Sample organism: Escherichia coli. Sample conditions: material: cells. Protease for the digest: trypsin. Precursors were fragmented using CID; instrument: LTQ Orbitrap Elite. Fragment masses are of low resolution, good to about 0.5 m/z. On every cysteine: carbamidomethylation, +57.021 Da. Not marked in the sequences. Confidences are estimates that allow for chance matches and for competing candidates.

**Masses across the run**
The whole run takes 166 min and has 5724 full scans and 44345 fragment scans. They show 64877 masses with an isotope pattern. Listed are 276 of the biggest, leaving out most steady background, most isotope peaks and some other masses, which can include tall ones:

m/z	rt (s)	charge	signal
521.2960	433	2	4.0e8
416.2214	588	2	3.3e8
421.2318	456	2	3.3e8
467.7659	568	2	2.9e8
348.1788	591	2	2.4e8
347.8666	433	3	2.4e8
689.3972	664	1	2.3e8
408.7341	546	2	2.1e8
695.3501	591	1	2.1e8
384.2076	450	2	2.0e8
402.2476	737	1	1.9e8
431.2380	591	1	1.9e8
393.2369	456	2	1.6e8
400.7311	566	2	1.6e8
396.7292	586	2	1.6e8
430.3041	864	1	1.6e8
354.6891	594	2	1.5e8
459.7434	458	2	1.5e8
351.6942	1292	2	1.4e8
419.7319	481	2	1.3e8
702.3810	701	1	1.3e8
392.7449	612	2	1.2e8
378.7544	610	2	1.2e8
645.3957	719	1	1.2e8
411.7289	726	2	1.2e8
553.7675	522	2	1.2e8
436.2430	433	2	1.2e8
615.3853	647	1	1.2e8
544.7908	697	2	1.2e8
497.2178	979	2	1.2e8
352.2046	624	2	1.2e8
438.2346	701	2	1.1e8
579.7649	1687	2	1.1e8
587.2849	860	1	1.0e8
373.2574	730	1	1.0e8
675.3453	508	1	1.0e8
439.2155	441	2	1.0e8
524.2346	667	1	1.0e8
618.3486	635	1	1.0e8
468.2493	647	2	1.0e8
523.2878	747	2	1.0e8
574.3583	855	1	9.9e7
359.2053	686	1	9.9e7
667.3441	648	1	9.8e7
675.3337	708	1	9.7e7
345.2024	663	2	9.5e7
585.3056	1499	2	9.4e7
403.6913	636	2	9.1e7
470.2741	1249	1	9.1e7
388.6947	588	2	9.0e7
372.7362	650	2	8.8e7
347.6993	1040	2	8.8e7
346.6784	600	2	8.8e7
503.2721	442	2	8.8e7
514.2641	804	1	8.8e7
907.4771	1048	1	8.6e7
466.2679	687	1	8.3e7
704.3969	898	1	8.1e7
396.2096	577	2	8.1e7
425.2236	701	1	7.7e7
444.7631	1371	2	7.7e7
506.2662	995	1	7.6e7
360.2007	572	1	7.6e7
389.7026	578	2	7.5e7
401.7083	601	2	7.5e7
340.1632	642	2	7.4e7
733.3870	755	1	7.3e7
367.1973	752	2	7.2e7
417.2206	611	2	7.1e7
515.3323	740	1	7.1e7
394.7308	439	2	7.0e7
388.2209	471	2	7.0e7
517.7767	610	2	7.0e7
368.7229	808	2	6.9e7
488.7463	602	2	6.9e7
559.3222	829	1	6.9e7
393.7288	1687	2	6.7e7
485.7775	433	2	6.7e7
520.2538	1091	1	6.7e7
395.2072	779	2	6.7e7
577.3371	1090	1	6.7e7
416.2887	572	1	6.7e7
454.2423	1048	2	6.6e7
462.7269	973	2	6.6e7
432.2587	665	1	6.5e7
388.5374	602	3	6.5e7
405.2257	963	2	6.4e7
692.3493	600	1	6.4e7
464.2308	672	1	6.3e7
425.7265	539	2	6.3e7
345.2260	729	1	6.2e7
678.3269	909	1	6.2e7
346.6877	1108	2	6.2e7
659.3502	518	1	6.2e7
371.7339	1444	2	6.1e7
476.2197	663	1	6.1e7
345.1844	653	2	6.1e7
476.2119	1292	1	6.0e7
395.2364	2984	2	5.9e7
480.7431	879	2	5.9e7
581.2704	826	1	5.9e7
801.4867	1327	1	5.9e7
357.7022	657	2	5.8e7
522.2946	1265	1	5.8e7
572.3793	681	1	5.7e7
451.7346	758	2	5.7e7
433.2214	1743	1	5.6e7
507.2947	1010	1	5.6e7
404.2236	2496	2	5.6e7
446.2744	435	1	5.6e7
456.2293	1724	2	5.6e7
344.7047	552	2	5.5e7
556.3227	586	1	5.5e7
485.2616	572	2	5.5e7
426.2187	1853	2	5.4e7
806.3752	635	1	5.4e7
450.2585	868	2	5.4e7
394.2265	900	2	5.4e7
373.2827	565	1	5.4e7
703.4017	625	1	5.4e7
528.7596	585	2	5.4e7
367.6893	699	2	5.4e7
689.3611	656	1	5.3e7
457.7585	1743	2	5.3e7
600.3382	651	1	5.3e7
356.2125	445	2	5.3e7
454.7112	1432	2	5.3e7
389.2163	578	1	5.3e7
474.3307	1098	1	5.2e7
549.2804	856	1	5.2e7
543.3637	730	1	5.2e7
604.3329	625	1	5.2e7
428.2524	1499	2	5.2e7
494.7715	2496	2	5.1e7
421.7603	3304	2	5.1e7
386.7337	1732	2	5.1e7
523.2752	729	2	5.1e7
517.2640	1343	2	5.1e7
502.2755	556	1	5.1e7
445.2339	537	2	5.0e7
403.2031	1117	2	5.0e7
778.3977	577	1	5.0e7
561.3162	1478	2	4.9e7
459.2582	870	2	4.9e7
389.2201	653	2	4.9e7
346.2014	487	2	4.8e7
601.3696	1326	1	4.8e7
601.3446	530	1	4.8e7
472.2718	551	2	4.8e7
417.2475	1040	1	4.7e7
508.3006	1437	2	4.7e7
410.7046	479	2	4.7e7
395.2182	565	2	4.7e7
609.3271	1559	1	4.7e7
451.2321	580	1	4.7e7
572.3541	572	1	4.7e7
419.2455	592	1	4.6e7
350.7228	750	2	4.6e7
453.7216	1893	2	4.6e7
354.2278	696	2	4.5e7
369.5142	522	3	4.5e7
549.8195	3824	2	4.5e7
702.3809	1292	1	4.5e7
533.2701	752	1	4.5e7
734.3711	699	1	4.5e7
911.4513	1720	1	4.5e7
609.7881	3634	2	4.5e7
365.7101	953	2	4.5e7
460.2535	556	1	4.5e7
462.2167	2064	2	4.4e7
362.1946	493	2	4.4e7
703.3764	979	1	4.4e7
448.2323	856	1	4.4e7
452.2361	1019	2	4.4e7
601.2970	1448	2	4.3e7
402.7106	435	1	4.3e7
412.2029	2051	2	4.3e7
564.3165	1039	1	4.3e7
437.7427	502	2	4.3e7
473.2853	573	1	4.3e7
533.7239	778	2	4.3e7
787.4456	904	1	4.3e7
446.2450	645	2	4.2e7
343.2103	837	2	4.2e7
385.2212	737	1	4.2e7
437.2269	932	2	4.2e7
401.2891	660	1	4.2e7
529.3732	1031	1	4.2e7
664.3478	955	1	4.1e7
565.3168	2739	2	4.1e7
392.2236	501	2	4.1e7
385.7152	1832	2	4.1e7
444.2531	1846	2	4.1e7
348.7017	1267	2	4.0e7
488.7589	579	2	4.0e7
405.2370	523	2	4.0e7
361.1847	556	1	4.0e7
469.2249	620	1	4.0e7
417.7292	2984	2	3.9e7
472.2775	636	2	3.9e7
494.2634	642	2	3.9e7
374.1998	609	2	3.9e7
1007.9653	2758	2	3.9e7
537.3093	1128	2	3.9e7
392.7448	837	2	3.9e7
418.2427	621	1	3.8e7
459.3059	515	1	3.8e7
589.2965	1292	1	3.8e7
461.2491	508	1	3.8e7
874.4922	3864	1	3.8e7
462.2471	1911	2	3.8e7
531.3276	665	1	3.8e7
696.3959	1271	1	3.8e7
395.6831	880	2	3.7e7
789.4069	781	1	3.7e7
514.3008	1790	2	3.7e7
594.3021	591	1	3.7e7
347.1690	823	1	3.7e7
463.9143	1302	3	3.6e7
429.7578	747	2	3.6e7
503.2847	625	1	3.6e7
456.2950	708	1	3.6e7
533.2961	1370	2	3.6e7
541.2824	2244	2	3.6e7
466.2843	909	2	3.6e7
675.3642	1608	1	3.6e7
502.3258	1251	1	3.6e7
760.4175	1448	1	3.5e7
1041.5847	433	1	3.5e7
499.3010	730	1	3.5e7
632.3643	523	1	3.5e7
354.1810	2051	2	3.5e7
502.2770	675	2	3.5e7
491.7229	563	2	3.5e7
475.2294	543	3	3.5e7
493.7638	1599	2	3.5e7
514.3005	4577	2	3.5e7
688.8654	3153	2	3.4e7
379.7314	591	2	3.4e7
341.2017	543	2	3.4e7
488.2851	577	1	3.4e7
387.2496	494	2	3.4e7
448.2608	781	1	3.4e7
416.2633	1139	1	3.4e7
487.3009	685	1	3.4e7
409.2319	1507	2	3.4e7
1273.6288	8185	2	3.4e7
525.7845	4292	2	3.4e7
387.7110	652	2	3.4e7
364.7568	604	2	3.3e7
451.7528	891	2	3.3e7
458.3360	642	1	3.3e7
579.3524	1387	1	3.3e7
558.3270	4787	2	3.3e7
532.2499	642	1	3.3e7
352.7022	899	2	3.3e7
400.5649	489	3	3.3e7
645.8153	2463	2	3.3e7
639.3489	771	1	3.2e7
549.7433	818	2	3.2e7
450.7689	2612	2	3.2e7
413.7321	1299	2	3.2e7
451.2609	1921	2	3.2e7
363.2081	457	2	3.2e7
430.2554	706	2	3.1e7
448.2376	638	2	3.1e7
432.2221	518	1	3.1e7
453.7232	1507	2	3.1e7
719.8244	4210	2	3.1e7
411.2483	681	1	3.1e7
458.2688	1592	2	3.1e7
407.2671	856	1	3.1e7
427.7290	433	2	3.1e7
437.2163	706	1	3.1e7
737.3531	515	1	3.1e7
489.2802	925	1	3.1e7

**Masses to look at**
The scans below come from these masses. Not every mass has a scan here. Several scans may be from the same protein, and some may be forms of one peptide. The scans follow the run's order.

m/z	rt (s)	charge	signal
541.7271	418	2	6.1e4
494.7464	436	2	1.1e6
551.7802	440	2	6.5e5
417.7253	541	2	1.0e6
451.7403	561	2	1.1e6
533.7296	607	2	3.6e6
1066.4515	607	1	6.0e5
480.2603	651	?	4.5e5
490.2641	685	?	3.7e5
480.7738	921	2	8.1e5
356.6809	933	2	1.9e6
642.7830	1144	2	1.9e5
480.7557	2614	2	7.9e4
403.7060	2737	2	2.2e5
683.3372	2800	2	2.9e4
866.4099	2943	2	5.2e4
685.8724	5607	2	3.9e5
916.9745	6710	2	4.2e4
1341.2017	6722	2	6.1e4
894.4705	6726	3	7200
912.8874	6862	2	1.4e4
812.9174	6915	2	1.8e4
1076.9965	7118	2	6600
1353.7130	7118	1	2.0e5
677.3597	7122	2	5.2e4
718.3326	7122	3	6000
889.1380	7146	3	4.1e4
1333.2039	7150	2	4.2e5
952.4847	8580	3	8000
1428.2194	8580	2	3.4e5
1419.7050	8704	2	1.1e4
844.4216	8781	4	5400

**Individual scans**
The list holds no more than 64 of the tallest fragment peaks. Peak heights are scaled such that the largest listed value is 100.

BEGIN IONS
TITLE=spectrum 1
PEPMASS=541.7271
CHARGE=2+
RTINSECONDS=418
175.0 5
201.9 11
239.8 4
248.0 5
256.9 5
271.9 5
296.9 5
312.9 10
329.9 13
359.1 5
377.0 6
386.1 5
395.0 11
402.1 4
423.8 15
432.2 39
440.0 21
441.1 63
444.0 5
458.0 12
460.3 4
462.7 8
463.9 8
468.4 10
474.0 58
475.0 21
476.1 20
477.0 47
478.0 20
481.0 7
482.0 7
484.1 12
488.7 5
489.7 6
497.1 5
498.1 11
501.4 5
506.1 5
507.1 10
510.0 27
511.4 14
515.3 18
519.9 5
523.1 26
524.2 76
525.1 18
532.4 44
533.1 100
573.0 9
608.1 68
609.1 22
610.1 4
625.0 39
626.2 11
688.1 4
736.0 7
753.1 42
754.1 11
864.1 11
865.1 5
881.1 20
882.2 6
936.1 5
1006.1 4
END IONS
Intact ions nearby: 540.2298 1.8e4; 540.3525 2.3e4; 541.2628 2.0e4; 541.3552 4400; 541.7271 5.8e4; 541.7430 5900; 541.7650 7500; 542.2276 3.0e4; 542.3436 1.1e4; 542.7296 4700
Peptide matches: {"SNQQDDM[+15.9949]TK": "near certain"}
Fragment assignments:
ion	m/z
y7 2+	441.1
precursor-H2O 2+	532.4
y6	753.1
y5	625.0
y4	510.0
b4-H2O	440.0
y7	881.1
b3	329.9
b4	458.0
y8 2+	498.1
b2	201.9
y6 isotope	754.1
y3	395.0
y7-NH3	864.1
y5 isotope	626.2
b3-NH3	312.9
b5	573.0
y6-NH3	736.0
y7 isotope	882.2
b8	936.1
y7-NH3 isotope	865.1
y2	248.0
b6	688.1

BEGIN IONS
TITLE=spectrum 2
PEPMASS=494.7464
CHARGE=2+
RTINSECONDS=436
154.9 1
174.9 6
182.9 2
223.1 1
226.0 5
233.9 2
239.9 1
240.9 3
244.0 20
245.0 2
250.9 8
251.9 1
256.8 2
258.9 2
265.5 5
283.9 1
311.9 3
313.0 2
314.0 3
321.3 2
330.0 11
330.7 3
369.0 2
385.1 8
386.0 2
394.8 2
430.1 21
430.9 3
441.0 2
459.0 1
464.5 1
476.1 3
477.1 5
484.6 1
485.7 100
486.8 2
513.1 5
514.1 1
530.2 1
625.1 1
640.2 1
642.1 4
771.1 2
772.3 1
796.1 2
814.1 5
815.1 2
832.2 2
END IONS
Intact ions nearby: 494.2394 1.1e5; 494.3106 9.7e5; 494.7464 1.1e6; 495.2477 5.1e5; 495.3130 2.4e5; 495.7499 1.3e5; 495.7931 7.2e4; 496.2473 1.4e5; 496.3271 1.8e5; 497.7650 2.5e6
Peptide matches: {"EAEEQARR": "near certain"}
Fragment assignments:
ion	m/z
precursor-H2O 2+	485.7
y7 2+	430.1
b3	330.0
y3-NH3	385.1
y1	174.9
y4-NH3	513.1
b7	814.1
y4 2+	265.5
y5-NH3	642.1
b3-H2O	311.9
y2-NH3	314.0
y6-NH3	771.1
y6 2+	394.8
y3-NH3 isotope	386.0
b7 isotope	815.1
y4-NH3 isotope	514.1
y6-NH3 isotope	772.3

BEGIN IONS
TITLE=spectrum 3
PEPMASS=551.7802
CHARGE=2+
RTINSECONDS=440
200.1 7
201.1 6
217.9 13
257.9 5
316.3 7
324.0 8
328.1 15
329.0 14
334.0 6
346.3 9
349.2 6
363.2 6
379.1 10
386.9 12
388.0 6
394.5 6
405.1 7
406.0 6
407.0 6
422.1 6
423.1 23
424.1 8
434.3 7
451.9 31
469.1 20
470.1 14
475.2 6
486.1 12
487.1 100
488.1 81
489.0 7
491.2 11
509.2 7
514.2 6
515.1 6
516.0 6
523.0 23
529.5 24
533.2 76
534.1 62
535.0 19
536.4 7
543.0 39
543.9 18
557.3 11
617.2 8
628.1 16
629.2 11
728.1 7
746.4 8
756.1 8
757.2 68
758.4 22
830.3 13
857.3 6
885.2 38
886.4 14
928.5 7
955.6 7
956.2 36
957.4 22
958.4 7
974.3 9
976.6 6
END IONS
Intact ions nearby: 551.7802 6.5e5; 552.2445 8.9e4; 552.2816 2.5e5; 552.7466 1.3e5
Peptide matches: {"AEREAAEQAK": "near certain"}
Fragment assignments:
ion	m/z
b7	757.2
precursor-H2O 2+	543.0
b8	885.2
b9	956.2
y8 2+	451.9
b7 isotope	758.4
b4-NH3	469.1
b6	628.1
y3-H2O	328.1
b8 isotope	886.4
y2	217.9
b4	486.1
b7 2+	379.1
y6	617.2
y7-H2O	728.1
a8	857.3
y4	475.2

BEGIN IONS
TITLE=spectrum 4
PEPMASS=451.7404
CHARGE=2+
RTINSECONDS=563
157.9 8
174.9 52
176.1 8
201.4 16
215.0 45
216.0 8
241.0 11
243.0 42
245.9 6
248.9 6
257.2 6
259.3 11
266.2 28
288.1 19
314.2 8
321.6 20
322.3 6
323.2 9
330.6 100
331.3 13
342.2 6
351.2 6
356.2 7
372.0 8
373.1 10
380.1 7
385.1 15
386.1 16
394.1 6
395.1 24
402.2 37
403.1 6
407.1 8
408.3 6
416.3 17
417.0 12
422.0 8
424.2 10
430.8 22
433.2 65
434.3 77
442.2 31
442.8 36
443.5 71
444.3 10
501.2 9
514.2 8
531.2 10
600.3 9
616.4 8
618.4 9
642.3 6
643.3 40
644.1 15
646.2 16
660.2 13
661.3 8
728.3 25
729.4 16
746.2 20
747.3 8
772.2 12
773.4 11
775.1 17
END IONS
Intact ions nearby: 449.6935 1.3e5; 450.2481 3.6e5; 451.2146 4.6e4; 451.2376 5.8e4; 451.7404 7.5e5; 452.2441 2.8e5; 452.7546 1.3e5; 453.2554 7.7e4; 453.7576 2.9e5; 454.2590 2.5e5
Peptide matches: {"LEEEARR": "near certain"}
Fragment assignments:
ion	m/z
y5 2+	330.6
precursor-NH3 2+	443.5
y1	174.9
a2	215.0
b2	243.0
y3	402.2
precursor-H2O 2+	442.8
y4 2+	266.2
b6	728.3
y6 2+	395.1
y3-NH3	385.1
y2	331.3
y5	660.2
y4	531.2
b4	501.2
y2-NH3	314.2
y4-NH3	514.2
b3	372.0
y1-NH3	157.9
y5-H2O	642.3
y3 isotope	403.1

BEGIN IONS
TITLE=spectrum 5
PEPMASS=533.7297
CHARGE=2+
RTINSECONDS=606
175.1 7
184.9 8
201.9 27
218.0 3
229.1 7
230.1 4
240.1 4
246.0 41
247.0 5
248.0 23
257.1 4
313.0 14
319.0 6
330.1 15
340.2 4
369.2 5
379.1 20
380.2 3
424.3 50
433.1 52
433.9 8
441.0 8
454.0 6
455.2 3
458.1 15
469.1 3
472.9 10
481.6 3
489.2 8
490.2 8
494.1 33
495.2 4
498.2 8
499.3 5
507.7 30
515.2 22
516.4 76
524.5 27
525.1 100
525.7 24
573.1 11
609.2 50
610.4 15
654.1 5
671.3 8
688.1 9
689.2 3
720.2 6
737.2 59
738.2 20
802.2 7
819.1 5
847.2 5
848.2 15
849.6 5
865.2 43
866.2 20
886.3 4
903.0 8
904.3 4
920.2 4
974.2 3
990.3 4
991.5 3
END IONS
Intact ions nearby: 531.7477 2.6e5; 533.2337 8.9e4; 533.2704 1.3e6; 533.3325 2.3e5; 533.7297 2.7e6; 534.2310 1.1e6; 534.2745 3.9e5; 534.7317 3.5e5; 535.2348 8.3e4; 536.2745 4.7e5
Against scan 1, this peptide measures about 15.99 Da lighter. Shared peaks include scan 1's b2, b3, b4, b5, b6 and y2. Shifted by that mass: scan 1's b8 to 920.2, y3 to 379.1, y4 to 494.1, y5 to 609.2, y6 to 737.2.
Peptide matches: {"SNQQDDMTK": "near certain"}
Fragment assignments:
ion	m/z
precursor-H2O 2+	525.1
y6	737.2
y7 2+	433.1
y5	609.2
y7	865.2
y4	494.1
b2	201.9
y2	248.0
y6 isotope	738.2
y7 isotope	866.2
y3	379.1
y7-NH3	848.2
b4	458.1
b3	330.1
b3-NH3	313.0
b5	573.1
b6	688.1
b2-NH3	184.9
b4-NH3	441.0
b7-NH3	802.2
y6-NH3	720.2
b7	819.1
y7-H2O	847.2
y4 isotope	495.2
b8	920.2
y3 isotope	380.2
b6 isotope	689.2

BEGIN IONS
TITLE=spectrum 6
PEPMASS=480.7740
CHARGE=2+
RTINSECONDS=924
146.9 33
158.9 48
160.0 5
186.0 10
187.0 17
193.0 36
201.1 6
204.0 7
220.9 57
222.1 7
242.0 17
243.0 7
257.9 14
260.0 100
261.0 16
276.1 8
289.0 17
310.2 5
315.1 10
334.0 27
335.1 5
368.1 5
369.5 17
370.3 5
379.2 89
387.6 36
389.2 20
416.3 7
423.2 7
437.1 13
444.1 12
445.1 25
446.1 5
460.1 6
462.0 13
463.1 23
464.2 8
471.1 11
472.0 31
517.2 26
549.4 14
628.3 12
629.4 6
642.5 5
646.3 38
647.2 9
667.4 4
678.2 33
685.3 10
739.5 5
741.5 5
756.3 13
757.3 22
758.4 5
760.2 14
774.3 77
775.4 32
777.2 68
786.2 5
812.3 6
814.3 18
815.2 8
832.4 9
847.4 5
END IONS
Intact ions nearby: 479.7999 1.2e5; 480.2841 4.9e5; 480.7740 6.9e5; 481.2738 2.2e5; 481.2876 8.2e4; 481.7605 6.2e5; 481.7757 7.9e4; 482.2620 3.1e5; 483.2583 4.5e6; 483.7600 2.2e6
Peptide matches: {"SVQEKLEK": "near certain"}
Fragment assignments:
ion	m/z
y6	774.3
a2	158.9
y5	646.3
y6 2+	387.6
y1	146.9
y6 isotope	775.4
precursor-H2O 2+	472.0
y4	517.2
y6-NH3	757.3
y3	389.2
b7	814.3
b2	187.0
y6-H2O	756.3
y7 2+	437.1
b4	444.1
y5-H2O	628.3
b3	315.1
b6	685.3
y5 isotope	647.2
b7 isotope	815.2
y2	276.1
y5-H2O isotope	629.4
y6-NH3 isotope	758.4
b6-H2O	667.4

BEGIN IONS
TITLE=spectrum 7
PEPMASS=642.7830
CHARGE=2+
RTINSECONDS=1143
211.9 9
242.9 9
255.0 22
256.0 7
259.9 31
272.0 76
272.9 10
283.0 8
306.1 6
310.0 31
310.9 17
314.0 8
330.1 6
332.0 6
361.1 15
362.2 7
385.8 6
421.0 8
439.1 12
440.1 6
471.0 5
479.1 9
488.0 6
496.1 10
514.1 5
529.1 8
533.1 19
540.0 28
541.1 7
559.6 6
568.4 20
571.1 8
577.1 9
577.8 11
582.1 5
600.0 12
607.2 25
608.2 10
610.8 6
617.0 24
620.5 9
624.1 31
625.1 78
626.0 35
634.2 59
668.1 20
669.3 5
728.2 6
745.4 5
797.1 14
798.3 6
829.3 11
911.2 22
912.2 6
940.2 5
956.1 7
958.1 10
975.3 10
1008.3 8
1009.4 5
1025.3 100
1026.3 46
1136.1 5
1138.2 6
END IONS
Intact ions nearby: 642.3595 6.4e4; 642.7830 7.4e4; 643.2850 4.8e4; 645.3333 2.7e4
Peptide matches: {"MQNNEQTEYK": "near certain"}
Fragment assignments:
ion	m/z
y8	1025.3
y8 isotope	1026.3
y2	310.0
b2	259.9
y4	540.0
b5	617.0
y7	911.2
y5	668.1
y6	797.1
b5-NH3	600.0
y3	439.1
b8	975.3
b8-NH3	958.1
b2-NH3	242.9
y9 2+	577.1
y8-NH3	1008.3
y3-H2O	421.0
y4 isotope	541.1
y6 isotope	798.3
y7 isotope	912.2
b9	1138.2
b4	488.0
b6-NH3	728.2
b4-NH3	471.0
y8-NH3 isotope	1009.4
y5 isotope	669.3

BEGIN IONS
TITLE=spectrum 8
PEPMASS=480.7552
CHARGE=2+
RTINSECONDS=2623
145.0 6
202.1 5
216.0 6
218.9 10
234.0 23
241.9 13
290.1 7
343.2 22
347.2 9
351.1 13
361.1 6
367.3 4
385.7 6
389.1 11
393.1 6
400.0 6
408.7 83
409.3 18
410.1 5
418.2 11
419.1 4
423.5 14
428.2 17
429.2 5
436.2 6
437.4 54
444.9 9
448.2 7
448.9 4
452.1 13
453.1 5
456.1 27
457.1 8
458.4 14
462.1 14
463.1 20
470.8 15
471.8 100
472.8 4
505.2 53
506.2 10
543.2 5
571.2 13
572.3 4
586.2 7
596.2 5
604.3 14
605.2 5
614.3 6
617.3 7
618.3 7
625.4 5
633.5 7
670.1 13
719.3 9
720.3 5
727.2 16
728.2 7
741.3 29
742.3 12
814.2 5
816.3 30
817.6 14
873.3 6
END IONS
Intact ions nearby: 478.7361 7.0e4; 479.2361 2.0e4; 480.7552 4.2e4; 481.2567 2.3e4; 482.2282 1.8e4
Peptide matches: {"KIDDAAAEK": "very likely"}
Fragment assignments:
ion	m/z
precursor-H2O 2+	471.8
b7 2+	343.2
y6	604.3
b2	241.9
y4	418.2
y3	347.2
y7	719.3
y4-H2O	400.0
b6	614.3
y6 isotope	605.2
b6-H2O	596.2
y7 isotope	720.3
b5	543.2

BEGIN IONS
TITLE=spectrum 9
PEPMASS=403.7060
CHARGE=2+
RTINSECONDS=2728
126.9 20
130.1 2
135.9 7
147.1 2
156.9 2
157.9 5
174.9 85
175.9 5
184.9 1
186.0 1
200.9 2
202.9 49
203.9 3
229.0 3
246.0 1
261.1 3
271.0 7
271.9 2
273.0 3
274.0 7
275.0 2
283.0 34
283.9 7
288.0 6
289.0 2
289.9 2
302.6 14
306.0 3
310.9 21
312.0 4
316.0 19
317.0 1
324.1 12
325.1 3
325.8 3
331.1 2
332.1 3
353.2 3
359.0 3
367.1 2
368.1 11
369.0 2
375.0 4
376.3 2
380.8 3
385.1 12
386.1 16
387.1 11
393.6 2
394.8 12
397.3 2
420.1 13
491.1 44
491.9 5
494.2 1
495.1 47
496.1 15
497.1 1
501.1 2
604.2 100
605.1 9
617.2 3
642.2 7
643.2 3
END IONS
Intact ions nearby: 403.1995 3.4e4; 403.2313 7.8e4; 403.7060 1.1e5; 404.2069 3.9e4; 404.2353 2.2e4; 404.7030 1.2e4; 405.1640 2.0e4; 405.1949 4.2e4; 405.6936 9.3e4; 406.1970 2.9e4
Peptide matches: {"AMLANMR": "near certain"}
Fragment assignments:
ion	m/z
y5	604.2
a2 or y1	174.9
b2	202.9
y4	491.1
b3	316.0
y5 2+	302.6
y3	420.1
precursor-H2O 2+	394.8
y6 2+	368.1
y5 isotope	605.1
y1-NH3	157.9
y4 isotope	491.9
y2	306.0
b5	501.1

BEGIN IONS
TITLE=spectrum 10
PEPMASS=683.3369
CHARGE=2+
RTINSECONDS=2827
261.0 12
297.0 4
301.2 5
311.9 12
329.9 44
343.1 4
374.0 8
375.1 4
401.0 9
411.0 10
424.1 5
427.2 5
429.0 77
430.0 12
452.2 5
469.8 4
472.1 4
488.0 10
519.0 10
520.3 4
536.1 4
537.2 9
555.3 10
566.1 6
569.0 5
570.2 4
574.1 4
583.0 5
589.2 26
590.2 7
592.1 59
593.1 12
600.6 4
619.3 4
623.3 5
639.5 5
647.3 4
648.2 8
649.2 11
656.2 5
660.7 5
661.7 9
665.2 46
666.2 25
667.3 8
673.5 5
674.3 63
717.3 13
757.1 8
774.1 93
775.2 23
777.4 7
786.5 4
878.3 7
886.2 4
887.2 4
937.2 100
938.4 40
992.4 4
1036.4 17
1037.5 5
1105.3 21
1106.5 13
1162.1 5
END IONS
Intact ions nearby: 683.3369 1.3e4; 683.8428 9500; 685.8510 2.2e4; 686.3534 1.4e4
Peptide matches: {"[+26.0157]-SSEVYGQTNIGGK": "very likely"}
Fragment assignments:
ion	m/z
y9	937.2
y8	774.1
b4	429.0
precursor-H2O 2+	674.3
b5	592.1
b3	329.9
y9 isotope	938.4
y6	589.2
y8 isotope	775.2
b10	1105.3
y10	1036.4
y7	717.3
b3-H2O	311.9
y3	261.0
b5 isotope	593.1
b4 isotope	430.0
b6	649.2
y5	488.0
y10 2+	519.0
b4-H2O	411.0
a4	401.0
y8-NH3	757.1
y4	374.0
y6 isotope	590.2
b8	878.3
y10 isotope	1037.5
b5-H2O	574.1
b9	992.4

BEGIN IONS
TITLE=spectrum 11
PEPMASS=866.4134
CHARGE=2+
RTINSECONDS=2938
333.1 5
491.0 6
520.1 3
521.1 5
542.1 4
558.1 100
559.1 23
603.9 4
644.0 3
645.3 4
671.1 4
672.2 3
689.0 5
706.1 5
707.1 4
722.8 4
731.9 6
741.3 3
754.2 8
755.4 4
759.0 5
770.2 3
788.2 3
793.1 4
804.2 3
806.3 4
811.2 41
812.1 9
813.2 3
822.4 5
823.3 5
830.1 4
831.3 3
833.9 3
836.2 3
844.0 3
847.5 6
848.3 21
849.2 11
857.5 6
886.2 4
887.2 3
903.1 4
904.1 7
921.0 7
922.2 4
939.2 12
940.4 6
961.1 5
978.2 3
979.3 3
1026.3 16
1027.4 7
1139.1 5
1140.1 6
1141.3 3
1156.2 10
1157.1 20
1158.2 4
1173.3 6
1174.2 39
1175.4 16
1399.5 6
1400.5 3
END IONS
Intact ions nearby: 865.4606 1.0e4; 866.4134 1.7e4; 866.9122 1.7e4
Peptide matches: {"SQDNNFSQGPVPQSAR": "near certain"}
Fragment assignments:
ion	m/z
y5	558.1
y8	811.2
b11	1174.2
b11-NH3	1157.1
y10	1026.3
y9	939.2
b11-H2O	1156.2
y8 isotope	812.1
y7	754.2
y10 isotope	1027.4
b8-NH3	904.1
b13	1399.5
y11	1173.3
b9-NH3	961.1
b6-NH3	689.0
y3	333.1
b6	706.1
b8-H2O	903.1
y7 isotope	755.4
b11-NH3 isotope	1158.2
b9	978.2
b13 isotope	1400.5

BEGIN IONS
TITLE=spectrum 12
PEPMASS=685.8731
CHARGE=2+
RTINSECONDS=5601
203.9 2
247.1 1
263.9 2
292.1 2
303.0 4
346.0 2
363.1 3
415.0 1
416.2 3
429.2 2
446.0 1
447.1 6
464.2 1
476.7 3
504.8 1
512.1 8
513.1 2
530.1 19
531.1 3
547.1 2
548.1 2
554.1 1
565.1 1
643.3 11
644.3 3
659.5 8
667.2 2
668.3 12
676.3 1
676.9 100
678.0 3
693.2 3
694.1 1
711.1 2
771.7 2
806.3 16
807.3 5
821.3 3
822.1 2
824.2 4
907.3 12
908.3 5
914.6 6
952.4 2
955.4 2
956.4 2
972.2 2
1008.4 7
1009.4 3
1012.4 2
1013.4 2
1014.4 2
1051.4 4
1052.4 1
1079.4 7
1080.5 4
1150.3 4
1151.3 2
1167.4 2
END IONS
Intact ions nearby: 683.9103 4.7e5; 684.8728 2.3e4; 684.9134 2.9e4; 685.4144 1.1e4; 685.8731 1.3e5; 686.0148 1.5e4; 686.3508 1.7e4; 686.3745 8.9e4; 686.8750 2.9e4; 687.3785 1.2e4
Peptide matches: {"QYATTYINIVGK": "near certain"}
Fragment assignments:
ion	m/z
precursor-H2O 2+	676.9
y5	530.1
y7	806.3
y8	907.3
y6	643.3
y5-H2O	512.1
y10	1079.4
y9	1008.4
b4-NH3	447.1
y7 isotope	807.3
y8 isotope	908.3
b7-NH3	824.2
y10 isotope	1080.5
b9-NH3	1051.4
y3	303.0
b3	363.1
y9 isotope	1009.4
y5 isotope	531.1
y4	416.2
y6 isotope	644.3
y2	203.9
b3-NH3	346.0
b6-NH3	711.1
b5-NH3	548.1
b5-H2O	547.1
b9-NH3 isotope	1052.4

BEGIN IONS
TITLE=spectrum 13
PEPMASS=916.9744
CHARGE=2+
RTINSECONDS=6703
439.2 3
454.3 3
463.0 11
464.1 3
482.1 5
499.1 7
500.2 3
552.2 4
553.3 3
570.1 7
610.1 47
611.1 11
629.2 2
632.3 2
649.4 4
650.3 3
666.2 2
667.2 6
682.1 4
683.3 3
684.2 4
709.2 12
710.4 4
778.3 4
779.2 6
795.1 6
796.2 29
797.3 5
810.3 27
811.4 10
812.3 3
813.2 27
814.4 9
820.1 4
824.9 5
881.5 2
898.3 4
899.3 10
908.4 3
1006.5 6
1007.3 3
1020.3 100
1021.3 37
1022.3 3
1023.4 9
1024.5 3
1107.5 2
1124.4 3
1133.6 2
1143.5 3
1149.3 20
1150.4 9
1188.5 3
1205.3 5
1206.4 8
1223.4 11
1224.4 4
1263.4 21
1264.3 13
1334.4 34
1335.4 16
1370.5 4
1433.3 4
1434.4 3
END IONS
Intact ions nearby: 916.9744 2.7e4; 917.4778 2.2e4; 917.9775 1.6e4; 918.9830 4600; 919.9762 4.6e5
Peptide matches: {"ALSQVANEPITVFCAGR": "near certain"}
Fragment assignments:
ion	m/z
y9	1020.3
y5	610.1
y9 isotope	1021.3
y12	1334.4
b8-NH3	796.2
b8	813.2
y7	810.3
y11	1263.4
y10	1149.3
y12 isotope	1335.4
y11 isotope	1264.3
y6	709.2
y5 isotope	611.1
b12	1223.4
y4	463.0
y7 isotope	811.4
b8 isotope	814.4
b10	1023.4
y10 isotope	1150.4
b12-NH3	1206.4
b6	570.1
b5	499.1
b7-NH3	667.2
b8-NH3 isotope	797.3
y15 2+	824.9
b5-NH3	482.1
b12 isotope	1224.4
b6-H2O	552.2
b7	684.2
b13	1370.5
y6 isotope	710.4
b10 isotope	1024.5
y4 isotope	464.1
b11	1124.4
b5 isotope	500.2
b7-H2O	666.2
y11 2+	632.3

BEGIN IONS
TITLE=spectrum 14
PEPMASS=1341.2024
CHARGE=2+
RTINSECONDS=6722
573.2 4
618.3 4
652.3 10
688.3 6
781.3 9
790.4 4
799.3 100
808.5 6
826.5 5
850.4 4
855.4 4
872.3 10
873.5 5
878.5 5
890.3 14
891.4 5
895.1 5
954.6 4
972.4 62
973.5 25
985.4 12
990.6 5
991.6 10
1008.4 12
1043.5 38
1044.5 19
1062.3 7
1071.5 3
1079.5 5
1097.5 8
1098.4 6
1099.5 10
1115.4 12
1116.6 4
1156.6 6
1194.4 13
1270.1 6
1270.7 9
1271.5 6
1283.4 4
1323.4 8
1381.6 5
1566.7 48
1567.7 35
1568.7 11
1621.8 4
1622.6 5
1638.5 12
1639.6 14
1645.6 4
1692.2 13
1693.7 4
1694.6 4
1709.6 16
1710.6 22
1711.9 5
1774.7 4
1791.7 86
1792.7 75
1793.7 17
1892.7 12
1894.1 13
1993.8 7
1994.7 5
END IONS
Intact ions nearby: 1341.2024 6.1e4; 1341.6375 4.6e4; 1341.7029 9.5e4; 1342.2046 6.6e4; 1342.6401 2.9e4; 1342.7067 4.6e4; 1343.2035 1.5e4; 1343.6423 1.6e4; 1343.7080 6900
Peptide matches: {"M[+15.9949]AQILDTTPQPAQNIAPSAVIDATAK": "near certain"}
Fragment assignments:
ion	m/z
y18	1791.7
y18 isotope	1792.7
y10	972.4
y16	1566.7
y11	1043.5
y16 isotope	1567.7
y10 isotope	973.5
y11 isotope	1044.5
b16	1709.6
b8	890.3
b15 isotope	1639.6
b11-H2O	1194.4
b15	1638.5
b10	1115.4
y19	1892.7
b8-H2O	872.3
y13	1270.7
b10-H2O	1097.5
y20	1993.8
b6	688.3
y12	1156.6
b8-H2O isotope	873.5
y20 isotope	1994.7
b8 isotope	891.4
y14-NH3	1381.6
b15-NH3	1621.8
b12	1283.4
b5	573.2
y6	618.3
y18-NH3	1774.7

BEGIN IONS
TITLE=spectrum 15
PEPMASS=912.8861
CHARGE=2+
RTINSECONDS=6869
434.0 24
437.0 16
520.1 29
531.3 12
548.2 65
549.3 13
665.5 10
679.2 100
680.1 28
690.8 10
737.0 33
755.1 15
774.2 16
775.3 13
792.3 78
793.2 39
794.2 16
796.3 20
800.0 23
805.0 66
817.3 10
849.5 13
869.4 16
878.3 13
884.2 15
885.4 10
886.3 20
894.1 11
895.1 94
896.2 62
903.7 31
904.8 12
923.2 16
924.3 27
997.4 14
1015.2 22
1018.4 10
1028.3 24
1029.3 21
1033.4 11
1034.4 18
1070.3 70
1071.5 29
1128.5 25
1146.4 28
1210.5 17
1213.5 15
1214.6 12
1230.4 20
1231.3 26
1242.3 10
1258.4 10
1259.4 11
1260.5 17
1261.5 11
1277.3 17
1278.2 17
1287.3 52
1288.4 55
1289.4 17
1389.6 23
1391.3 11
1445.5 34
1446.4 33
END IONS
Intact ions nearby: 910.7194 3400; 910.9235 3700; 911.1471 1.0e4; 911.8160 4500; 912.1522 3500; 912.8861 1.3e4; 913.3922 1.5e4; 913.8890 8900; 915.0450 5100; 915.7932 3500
Peptide matches: {"N[+0.9840]TYGTGCFMLMNTGEK": "very likely"}
Fragment assignments:
ion	m/z
y6	679.2
y7	792.3
y9	1070.3
y14 2+	805.0
y5	548.2
y11	1287.3
y7 isotope	793.2
y13	1445.5
b7-H2O	737.0
y13 isotope	1446.4
precursor-H2O 2+	903.7
b5-H2O	520.1
y9 isotope	1071.5
b10	1146.4
y6 isotope	680.1
y4	434.0
b9-H2O	1015.2
y10	1230.4
b11	1277.3
y8	923.2
y7-H2O	774.2
b4	437.0
b8-H2O	884.2
b7	755.1
y5 isotope	549.3
b12	1391.3
b9	1033.4
b11-H2O	1259.4
b8-H2O isotope	885.4

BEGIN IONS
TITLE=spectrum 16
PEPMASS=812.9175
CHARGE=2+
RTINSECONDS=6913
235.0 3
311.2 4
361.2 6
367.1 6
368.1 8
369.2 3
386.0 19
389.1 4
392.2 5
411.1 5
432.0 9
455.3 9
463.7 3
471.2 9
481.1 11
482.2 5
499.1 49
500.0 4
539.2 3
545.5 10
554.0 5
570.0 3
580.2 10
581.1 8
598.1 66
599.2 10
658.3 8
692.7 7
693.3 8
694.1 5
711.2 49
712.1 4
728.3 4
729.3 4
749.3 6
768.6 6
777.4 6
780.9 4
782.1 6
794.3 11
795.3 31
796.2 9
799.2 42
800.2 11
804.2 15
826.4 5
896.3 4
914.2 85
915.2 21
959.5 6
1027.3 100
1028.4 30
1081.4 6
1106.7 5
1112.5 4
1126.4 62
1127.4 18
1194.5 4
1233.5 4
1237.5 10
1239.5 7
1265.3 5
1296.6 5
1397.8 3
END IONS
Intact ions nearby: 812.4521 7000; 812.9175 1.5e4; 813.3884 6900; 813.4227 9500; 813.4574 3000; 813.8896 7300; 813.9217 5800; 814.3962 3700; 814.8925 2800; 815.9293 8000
Peptide matches: {"[+26.0157]-SNTGLVIDPYFSGTK": "very likely"}
Fragment assignments:
ion	m/z
y9	1027.3
y8	914.2
b6	598.1
y10	1126.4
b5	499.1
b7	711.2
y7	799.2
y9 isotope	1028.4
y8 isotope	915.2
b4	386.0
y10 isotope	1127.4
y7 isotope	800.2
b5-H2O	481.1
b6-H2O	580.2
b6 isotope	599.2
a5	471.2
b4-H2O	368.1
b7-H2O	693.3
y11	1239.5
y12	1296.6
b8	826.4
y4	392.2
b5 isotope	500.0
y8-H2O	896.3
b11	1233.5
b7 isotope	712.1
y5	539.2

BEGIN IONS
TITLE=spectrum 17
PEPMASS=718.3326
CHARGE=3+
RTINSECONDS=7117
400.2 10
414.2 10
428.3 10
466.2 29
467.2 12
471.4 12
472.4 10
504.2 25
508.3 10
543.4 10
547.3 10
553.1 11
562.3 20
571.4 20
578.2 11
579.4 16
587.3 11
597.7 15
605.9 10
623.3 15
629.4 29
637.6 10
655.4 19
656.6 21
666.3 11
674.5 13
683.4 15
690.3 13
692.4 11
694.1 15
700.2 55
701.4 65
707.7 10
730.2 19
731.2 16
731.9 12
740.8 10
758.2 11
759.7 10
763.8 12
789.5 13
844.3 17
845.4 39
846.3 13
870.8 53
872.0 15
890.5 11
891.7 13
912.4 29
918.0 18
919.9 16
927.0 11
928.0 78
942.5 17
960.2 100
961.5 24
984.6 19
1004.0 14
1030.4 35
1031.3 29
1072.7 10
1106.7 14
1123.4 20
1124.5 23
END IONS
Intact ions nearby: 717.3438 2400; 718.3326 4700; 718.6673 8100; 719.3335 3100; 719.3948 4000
Peptide matches: {"DEMKLINDAYDSEYFATK": "near certain"}
Fragment assignments:
ion	m/z
y8	960.2
y7	845.4
b9	1030.4
y5	629.4
b9 isotope	1031.3
y4	466.2
b4	504.2
y9 2+	562.3
y9	1123.4
y11 2+	655.4
b6	730.2
b15 2+	918.0
b7 or b14 2+	844.3
y10 2+ or b10 2+	597.7
b17 2+	1004.0
y7 isotope	846.3
y4 isotope	467.2
y6	758.2

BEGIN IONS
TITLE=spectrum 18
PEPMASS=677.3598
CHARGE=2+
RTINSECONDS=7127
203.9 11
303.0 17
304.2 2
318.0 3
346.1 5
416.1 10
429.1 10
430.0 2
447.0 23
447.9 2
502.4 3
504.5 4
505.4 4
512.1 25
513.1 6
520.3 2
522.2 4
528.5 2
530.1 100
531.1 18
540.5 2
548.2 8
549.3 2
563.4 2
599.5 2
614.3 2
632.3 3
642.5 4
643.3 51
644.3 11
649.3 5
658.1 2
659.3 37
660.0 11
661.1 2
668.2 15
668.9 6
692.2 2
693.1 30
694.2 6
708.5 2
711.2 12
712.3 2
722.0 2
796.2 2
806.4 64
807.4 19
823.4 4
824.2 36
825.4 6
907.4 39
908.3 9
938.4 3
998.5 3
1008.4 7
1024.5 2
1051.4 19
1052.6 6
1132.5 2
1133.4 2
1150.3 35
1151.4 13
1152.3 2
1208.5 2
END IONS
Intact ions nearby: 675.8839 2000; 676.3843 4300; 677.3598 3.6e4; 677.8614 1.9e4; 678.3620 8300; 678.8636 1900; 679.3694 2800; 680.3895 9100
Relative to scan 12, this peptide measures about 17.03 Da lighter. Recurring here: that scan's y2, y3, y4, y6, y7, y8 and y9. Moved by the same mass: that scan's b3 to 346.1.
Peptide matches: {"[-17.0265]-QYATTYINIVGK": "near certain"}
Fragment assignments:
ion	m/z
y5 or b5-H2O	530.1
y7	806.4
y6	643.3
y8	907.4
b7	824.2
b10	1150.3
b6-H2O	693.1
y5-H2O	512.1
b4	447.0
b9	1051.4
y7 isotope	807.4
y3	303.0
precursor-H2O 2+	668.2
b10 isotope	1151.4
b6	711.2
y2	203.9
y6 isotope	644.3
y4	416.1
b4-H2O	429.1
y8 isotope	908.3
b5	548.2
y9	1008.4
b9 isotope	1052.6
b3	346.1
b8	938.4
a3	318.0
a7	796.2
b6 isotope	712.3
b5 isotope	549.3
b4 isotope	447.9

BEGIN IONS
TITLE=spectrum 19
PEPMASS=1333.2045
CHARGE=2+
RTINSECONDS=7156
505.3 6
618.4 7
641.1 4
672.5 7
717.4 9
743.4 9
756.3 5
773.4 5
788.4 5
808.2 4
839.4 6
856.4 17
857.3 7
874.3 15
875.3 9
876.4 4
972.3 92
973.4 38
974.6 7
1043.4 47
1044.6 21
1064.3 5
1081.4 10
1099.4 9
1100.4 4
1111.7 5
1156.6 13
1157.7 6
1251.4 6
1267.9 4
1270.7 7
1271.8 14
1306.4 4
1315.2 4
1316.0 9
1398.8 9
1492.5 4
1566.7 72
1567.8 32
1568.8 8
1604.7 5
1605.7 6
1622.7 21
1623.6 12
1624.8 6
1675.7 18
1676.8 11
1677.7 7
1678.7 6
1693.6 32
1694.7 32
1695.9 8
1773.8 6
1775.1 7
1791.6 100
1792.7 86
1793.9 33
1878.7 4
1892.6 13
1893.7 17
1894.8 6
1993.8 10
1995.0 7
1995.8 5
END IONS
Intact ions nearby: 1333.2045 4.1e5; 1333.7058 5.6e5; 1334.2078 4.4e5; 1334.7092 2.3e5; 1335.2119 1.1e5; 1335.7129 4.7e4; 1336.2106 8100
Compared with scan 14, this peptide measures about 16.00 Da lighter. Shared peaks include scan 14's y10, y11, y12, y13, y16, y18, y19 and y20. Moved by the same mass: scan 14's b8 to 874.3, b10 to 1099.4, b15 to 1622.7, b16 to 1693.6.
Peptide matches: {"MAQILDTTPQPAQNIAPSAVIDATAK": "near certain"}
Fragment assignments:
ion	m/z
y18	1791.6
y10	972.3
y18 isotope	1792.7
y16	1566.7
y11	1043.4
y10 isotope	973.4
y16 isotope	1567.8
b16	1693.6
y17	1694.7
y11 isotope	1044.6
b15	1622.7
b16-H2O	1675.7
y19 isotope	1893.7
b8-H2O	856.4
b8	874.3
y12	1156.6
y19	1892.6
b15 isotope	1623.6
b16-H2O isotope	1676.8
b10-H2O	1081.4
y20	1993.8
y7	717.4
b10	1099.4
y14	1398.8
y17 isotope	1695.9
y20 isotope	1995.0
y13	1270.7
y6	618.4
y5	505.3
b15-NH3	1605.7
y12 isotope	1157.7
b7-NH3	756.3
y22 2+	1111.7
b15-H2O	1604.7
y8	788.4
b7	773.4
b14-NH3	1492.5
b10 isotope	1100.4

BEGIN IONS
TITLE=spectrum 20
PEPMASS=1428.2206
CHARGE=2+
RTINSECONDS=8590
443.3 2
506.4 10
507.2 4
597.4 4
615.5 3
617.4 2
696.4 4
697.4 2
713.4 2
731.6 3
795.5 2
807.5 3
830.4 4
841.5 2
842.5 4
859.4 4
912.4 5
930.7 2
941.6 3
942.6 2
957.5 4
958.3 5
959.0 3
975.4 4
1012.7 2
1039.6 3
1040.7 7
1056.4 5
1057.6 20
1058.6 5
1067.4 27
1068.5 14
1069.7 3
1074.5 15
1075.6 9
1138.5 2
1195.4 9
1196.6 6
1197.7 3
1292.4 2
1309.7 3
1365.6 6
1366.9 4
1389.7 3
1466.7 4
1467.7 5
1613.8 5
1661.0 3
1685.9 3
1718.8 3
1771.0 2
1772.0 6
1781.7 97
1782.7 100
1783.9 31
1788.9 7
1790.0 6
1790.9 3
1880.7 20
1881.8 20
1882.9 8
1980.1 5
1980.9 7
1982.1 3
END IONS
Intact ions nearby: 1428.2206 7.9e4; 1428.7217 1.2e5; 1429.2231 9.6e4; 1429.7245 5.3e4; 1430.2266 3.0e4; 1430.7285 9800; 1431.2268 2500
Peptide matches: {"VQNTNGVYVVPAFTGLGAPYWDPYAR": "near certain"}
Fragment assignments:
ion	m/z
y16 isotope	1782.7
y16	1781.7
y8	1067.4
b10-NH3	1057.6
y17	1880.7
y17 isotope	1881.8
b10	1074.5
y8 isotope	1068.5
y4	506.4
y10	1195.4
b10 isotope	1075.6
b18	1788.9
y18 isotope	1980.9
b18 isotope	1790.0
y10 isotope	1196.6
y12	1365.6
b10-NH3 isotope	1058.6
y14	1613.8
y18	1980.1
b9-NH3	958.3
b10-H2O	1056.4
b9-H2O	957.5
b7-NH3	696.4
b8-NH3	859.4
b9	975.4
y13	1466.7
b13	1389.7
b16	1661.0
b7	713.4
b7-NH3 isotope	697.4
b4	443.3
b18-H2O	1771.0
y9	1138.5

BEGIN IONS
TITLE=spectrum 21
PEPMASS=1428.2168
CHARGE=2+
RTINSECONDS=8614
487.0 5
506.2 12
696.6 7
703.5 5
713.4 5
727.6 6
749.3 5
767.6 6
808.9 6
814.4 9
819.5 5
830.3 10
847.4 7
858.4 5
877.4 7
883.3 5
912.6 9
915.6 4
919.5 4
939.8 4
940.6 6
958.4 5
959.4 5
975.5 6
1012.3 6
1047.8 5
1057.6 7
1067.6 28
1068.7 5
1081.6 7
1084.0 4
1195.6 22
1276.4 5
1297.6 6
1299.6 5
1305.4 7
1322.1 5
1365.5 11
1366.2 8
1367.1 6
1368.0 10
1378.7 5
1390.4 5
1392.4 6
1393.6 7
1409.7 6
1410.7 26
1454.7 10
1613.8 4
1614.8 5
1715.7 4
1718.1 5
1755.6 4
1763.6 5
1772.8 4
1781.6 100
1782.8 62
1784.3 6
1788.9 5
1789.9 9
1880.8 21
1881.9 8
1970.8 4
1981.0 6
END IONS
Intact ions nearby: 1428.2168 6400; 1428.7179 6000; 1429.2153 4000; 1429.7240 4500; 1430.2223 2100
The same precursor as scan 20 and at about the same time. Shared peaks include that scan's b18, y4, y8, y10, y12, y14, y16 and y17.
Peptide matches: {"VQNTNGVYVVPAFTGLGAPYWDPYAR": "very likely"}
Fragment assignments:
ion	m/z
y16	1781.6
y8	1067.6
y10	1195.6
y17	1880.8
y4	506.2
y12	1365.5
y17 isotope	1881.9
b10-NH3	1057.6
b9	975.5
b9-NH3	958.4
b18	1788.9
y8 isotope	1068.7
b7	713.4
y25 2+	1378.7
b8-H2O	858.4
y14	1613.8

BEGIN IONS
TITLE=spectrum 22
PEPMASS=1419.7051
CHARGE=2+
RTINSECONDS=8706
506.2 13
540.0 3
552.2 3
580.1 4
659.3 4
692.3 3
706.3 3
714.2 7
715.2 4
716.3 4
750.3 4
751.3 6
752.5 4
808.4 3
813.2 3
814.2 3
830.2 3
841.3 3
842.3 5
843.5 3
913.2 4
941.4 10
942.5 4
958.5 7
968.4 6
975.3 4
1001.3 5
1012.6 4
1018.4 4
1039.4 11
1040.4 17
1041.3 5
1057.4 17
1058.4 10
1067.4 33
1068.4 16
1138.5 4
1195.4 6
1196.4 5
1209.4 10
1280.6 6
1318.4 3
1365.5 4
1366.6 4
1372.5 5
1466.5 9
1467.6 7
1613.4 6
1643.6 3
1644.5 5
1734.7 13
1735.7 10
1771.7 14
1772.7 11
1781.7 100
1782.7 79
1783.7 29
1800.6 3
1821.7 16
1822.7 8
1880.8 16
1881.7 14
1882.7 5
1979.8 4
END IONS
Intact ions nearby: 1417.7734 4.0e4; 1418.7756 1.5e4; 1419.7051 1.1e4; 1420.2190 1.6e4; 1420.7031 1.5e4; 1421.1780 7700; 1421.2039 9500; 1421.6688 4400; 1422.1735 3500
Peptide matches: {"VQNTN[-17.0265]GVYVVPAFTGLGAPYWDPYAR": "long shot", "VQN[-17.0265]TNGVYVVPAFTGLGAPYWDPYAR": "long shot"}
These differ only in where the modification sits.
Fragment assignments, taking the likeliest candidate:
ion	m/z
y16	1781.7
y16 isotope	1782.7
y8	1067.4
b10	1057.4
b10-NH3	1040.4
y17	1880.8
y8 isotope	1068.4
y17 isotope	1881.7
b18	1771.7
y4	506.2
b18 isotope	1772.7
b10-H2O	1039.4
b9-NH3	941.4
b10 isotope	1058.4
y13	1466.5
y13 isotope	1467.6
b9	958.5
y10	1195.4
b13	1372.5
y10 isotope	1196.4
b8-NH3	842.3
b10-NH3 isotope	1041.3
y9	1138.5
y12 isotope	1366.6
y12	1365.5
b6-NH3	580.1
y18	1979.8
b9-NH3 isotope	942.5
b8-NH3 isotope	843.5
b16	1643.6
b5	540.0
b8-H2O	841.3

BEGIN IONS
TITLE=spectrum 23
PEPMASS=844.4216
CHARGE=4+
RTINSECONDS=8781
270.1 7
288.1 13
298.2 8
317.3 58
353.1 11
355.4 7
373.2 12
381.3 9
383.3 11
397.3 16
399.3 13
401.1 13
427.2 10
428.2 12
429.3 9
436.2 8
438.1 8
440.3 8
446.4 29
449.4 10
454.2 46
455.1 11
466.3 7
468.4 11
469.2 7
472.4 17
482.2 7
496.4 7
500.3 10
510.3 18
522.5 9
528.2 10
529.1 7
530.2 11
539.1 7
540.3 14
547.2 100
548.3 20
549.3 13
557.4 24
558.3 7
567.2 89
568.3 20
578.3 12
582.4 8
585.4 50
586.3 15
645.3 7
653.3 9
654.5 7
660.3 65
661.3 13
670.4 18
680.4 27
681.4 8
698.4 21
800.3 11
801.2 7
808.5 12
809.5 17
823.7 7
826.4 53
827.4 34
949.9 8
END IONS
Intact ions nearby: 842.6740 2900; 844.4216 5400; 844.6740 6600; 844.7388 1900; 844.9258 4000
Peptide matches: not identified

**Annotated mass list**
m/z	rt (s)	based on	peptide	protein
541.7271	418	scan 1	SNQQDDM[+15.9949]TK	infB
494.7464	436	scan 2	EAEEQARR	infB
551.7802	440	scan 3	AEREAAEQAK	infB
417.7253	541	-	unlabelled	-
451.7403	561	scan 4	LEEEARR	infB
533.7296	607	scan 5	SNQQDDMTK	infB
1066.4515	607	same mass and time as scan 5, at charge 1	SNQQDDMTK	infB
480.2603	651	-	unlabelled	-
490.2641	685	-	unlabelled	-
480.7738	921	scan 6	SVQEKLEK	truA
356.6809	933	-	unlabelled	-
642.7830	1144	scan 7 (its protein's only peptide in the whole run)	MQNNEQTEYK	mhpR (rests on one peptide)
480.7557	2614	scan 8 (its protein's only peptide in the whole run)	KIDDAAAEK	DUF1378 domain-containing protein (A0AAN1E1J5) (rests on one peptide)
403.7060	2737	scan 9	AMLANMR	suhB
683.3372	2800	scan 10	[+26.0157]-SSEVYGQTNIGGK	glpK
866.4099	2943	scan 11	SQDNNFSQGPVPQSAR	codB
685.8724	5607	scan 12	QYATTYINIVGK	suhB
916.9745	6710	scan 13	ALSQVANEPITVFCAGR	truA
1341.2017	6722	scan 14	M[+15.9949]AQILDTTPQPAQNIAPSAVIDATAK	lpxD
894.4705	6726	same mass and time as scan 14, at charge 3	M[+15.9949]AQILDTTPQPAQNIAPSAVIDATAK	lpxD
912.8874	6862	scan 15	N[+0.9840]TYGTGCFMLMNTGEK	glpK
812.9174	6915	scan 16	[+26.0157]-SNTGLVIDPYFSGTK	glpK
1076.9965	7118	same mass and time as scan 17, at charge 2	DEMKLINDAYDSEYFATK	glpK
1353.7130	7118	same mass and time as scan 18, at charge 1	[-17.0265]-QYATTYINIVGK	suhB
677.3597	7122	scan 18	[-17.0265]-QYATTYINIVGK	suhB
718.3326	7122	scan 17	DEMKLINDAYDSEYFATK	glpK
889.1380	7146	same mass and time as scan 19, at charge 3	MAQILDTTPQPAQNIAPSAVIDATAK	lpxD
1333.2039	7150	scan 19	MAQILDTTPQPAQNIAPSAVIDATAK	lpxD
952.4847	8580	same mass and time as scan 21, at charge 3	VQNTNGVYVVPAFTGLGAPYWDPYAR	glpK
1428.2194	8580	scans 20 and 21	VQNTNGVYVVPAFTGLGAPYWDPYAR	glpK
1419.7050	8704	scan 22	VQNTN[-17.0265]GVYVVPAFTGLGAPYWDPYAR (only a guess)	glpK, if the peptide is right
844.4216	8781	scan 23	unlabelled	-

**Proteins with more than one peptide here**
- Scans 1, 2, 3, 4 and 5: 4 peptides of Translation initiation factor IF-2 (infB, P0A706). These scans cover residues 111-118, 132-141, 159-167 and 195-201 of its 890 residues.
- Scans 6 and 13: 2 peptides of tRNA pseudouridine synthase A (truA, P65845). These scans cover residues 34-58 of its 270 residues.
- Scans 9, 12 and 18: 2 peptides of Nus factor SuhB (suhB, P0ADG6). These scans cover residues 163-174 and 252-258 of its 267 residues.
- Scans 10, 15, 16, 17, 20 and 21: 5 peptides of Glycerol kinase (glpK, P0A6F4). These scans cover residues 127-141, 221-233, 264-279 and 319-362 of its 502 residues. Scan 22 may belong here too.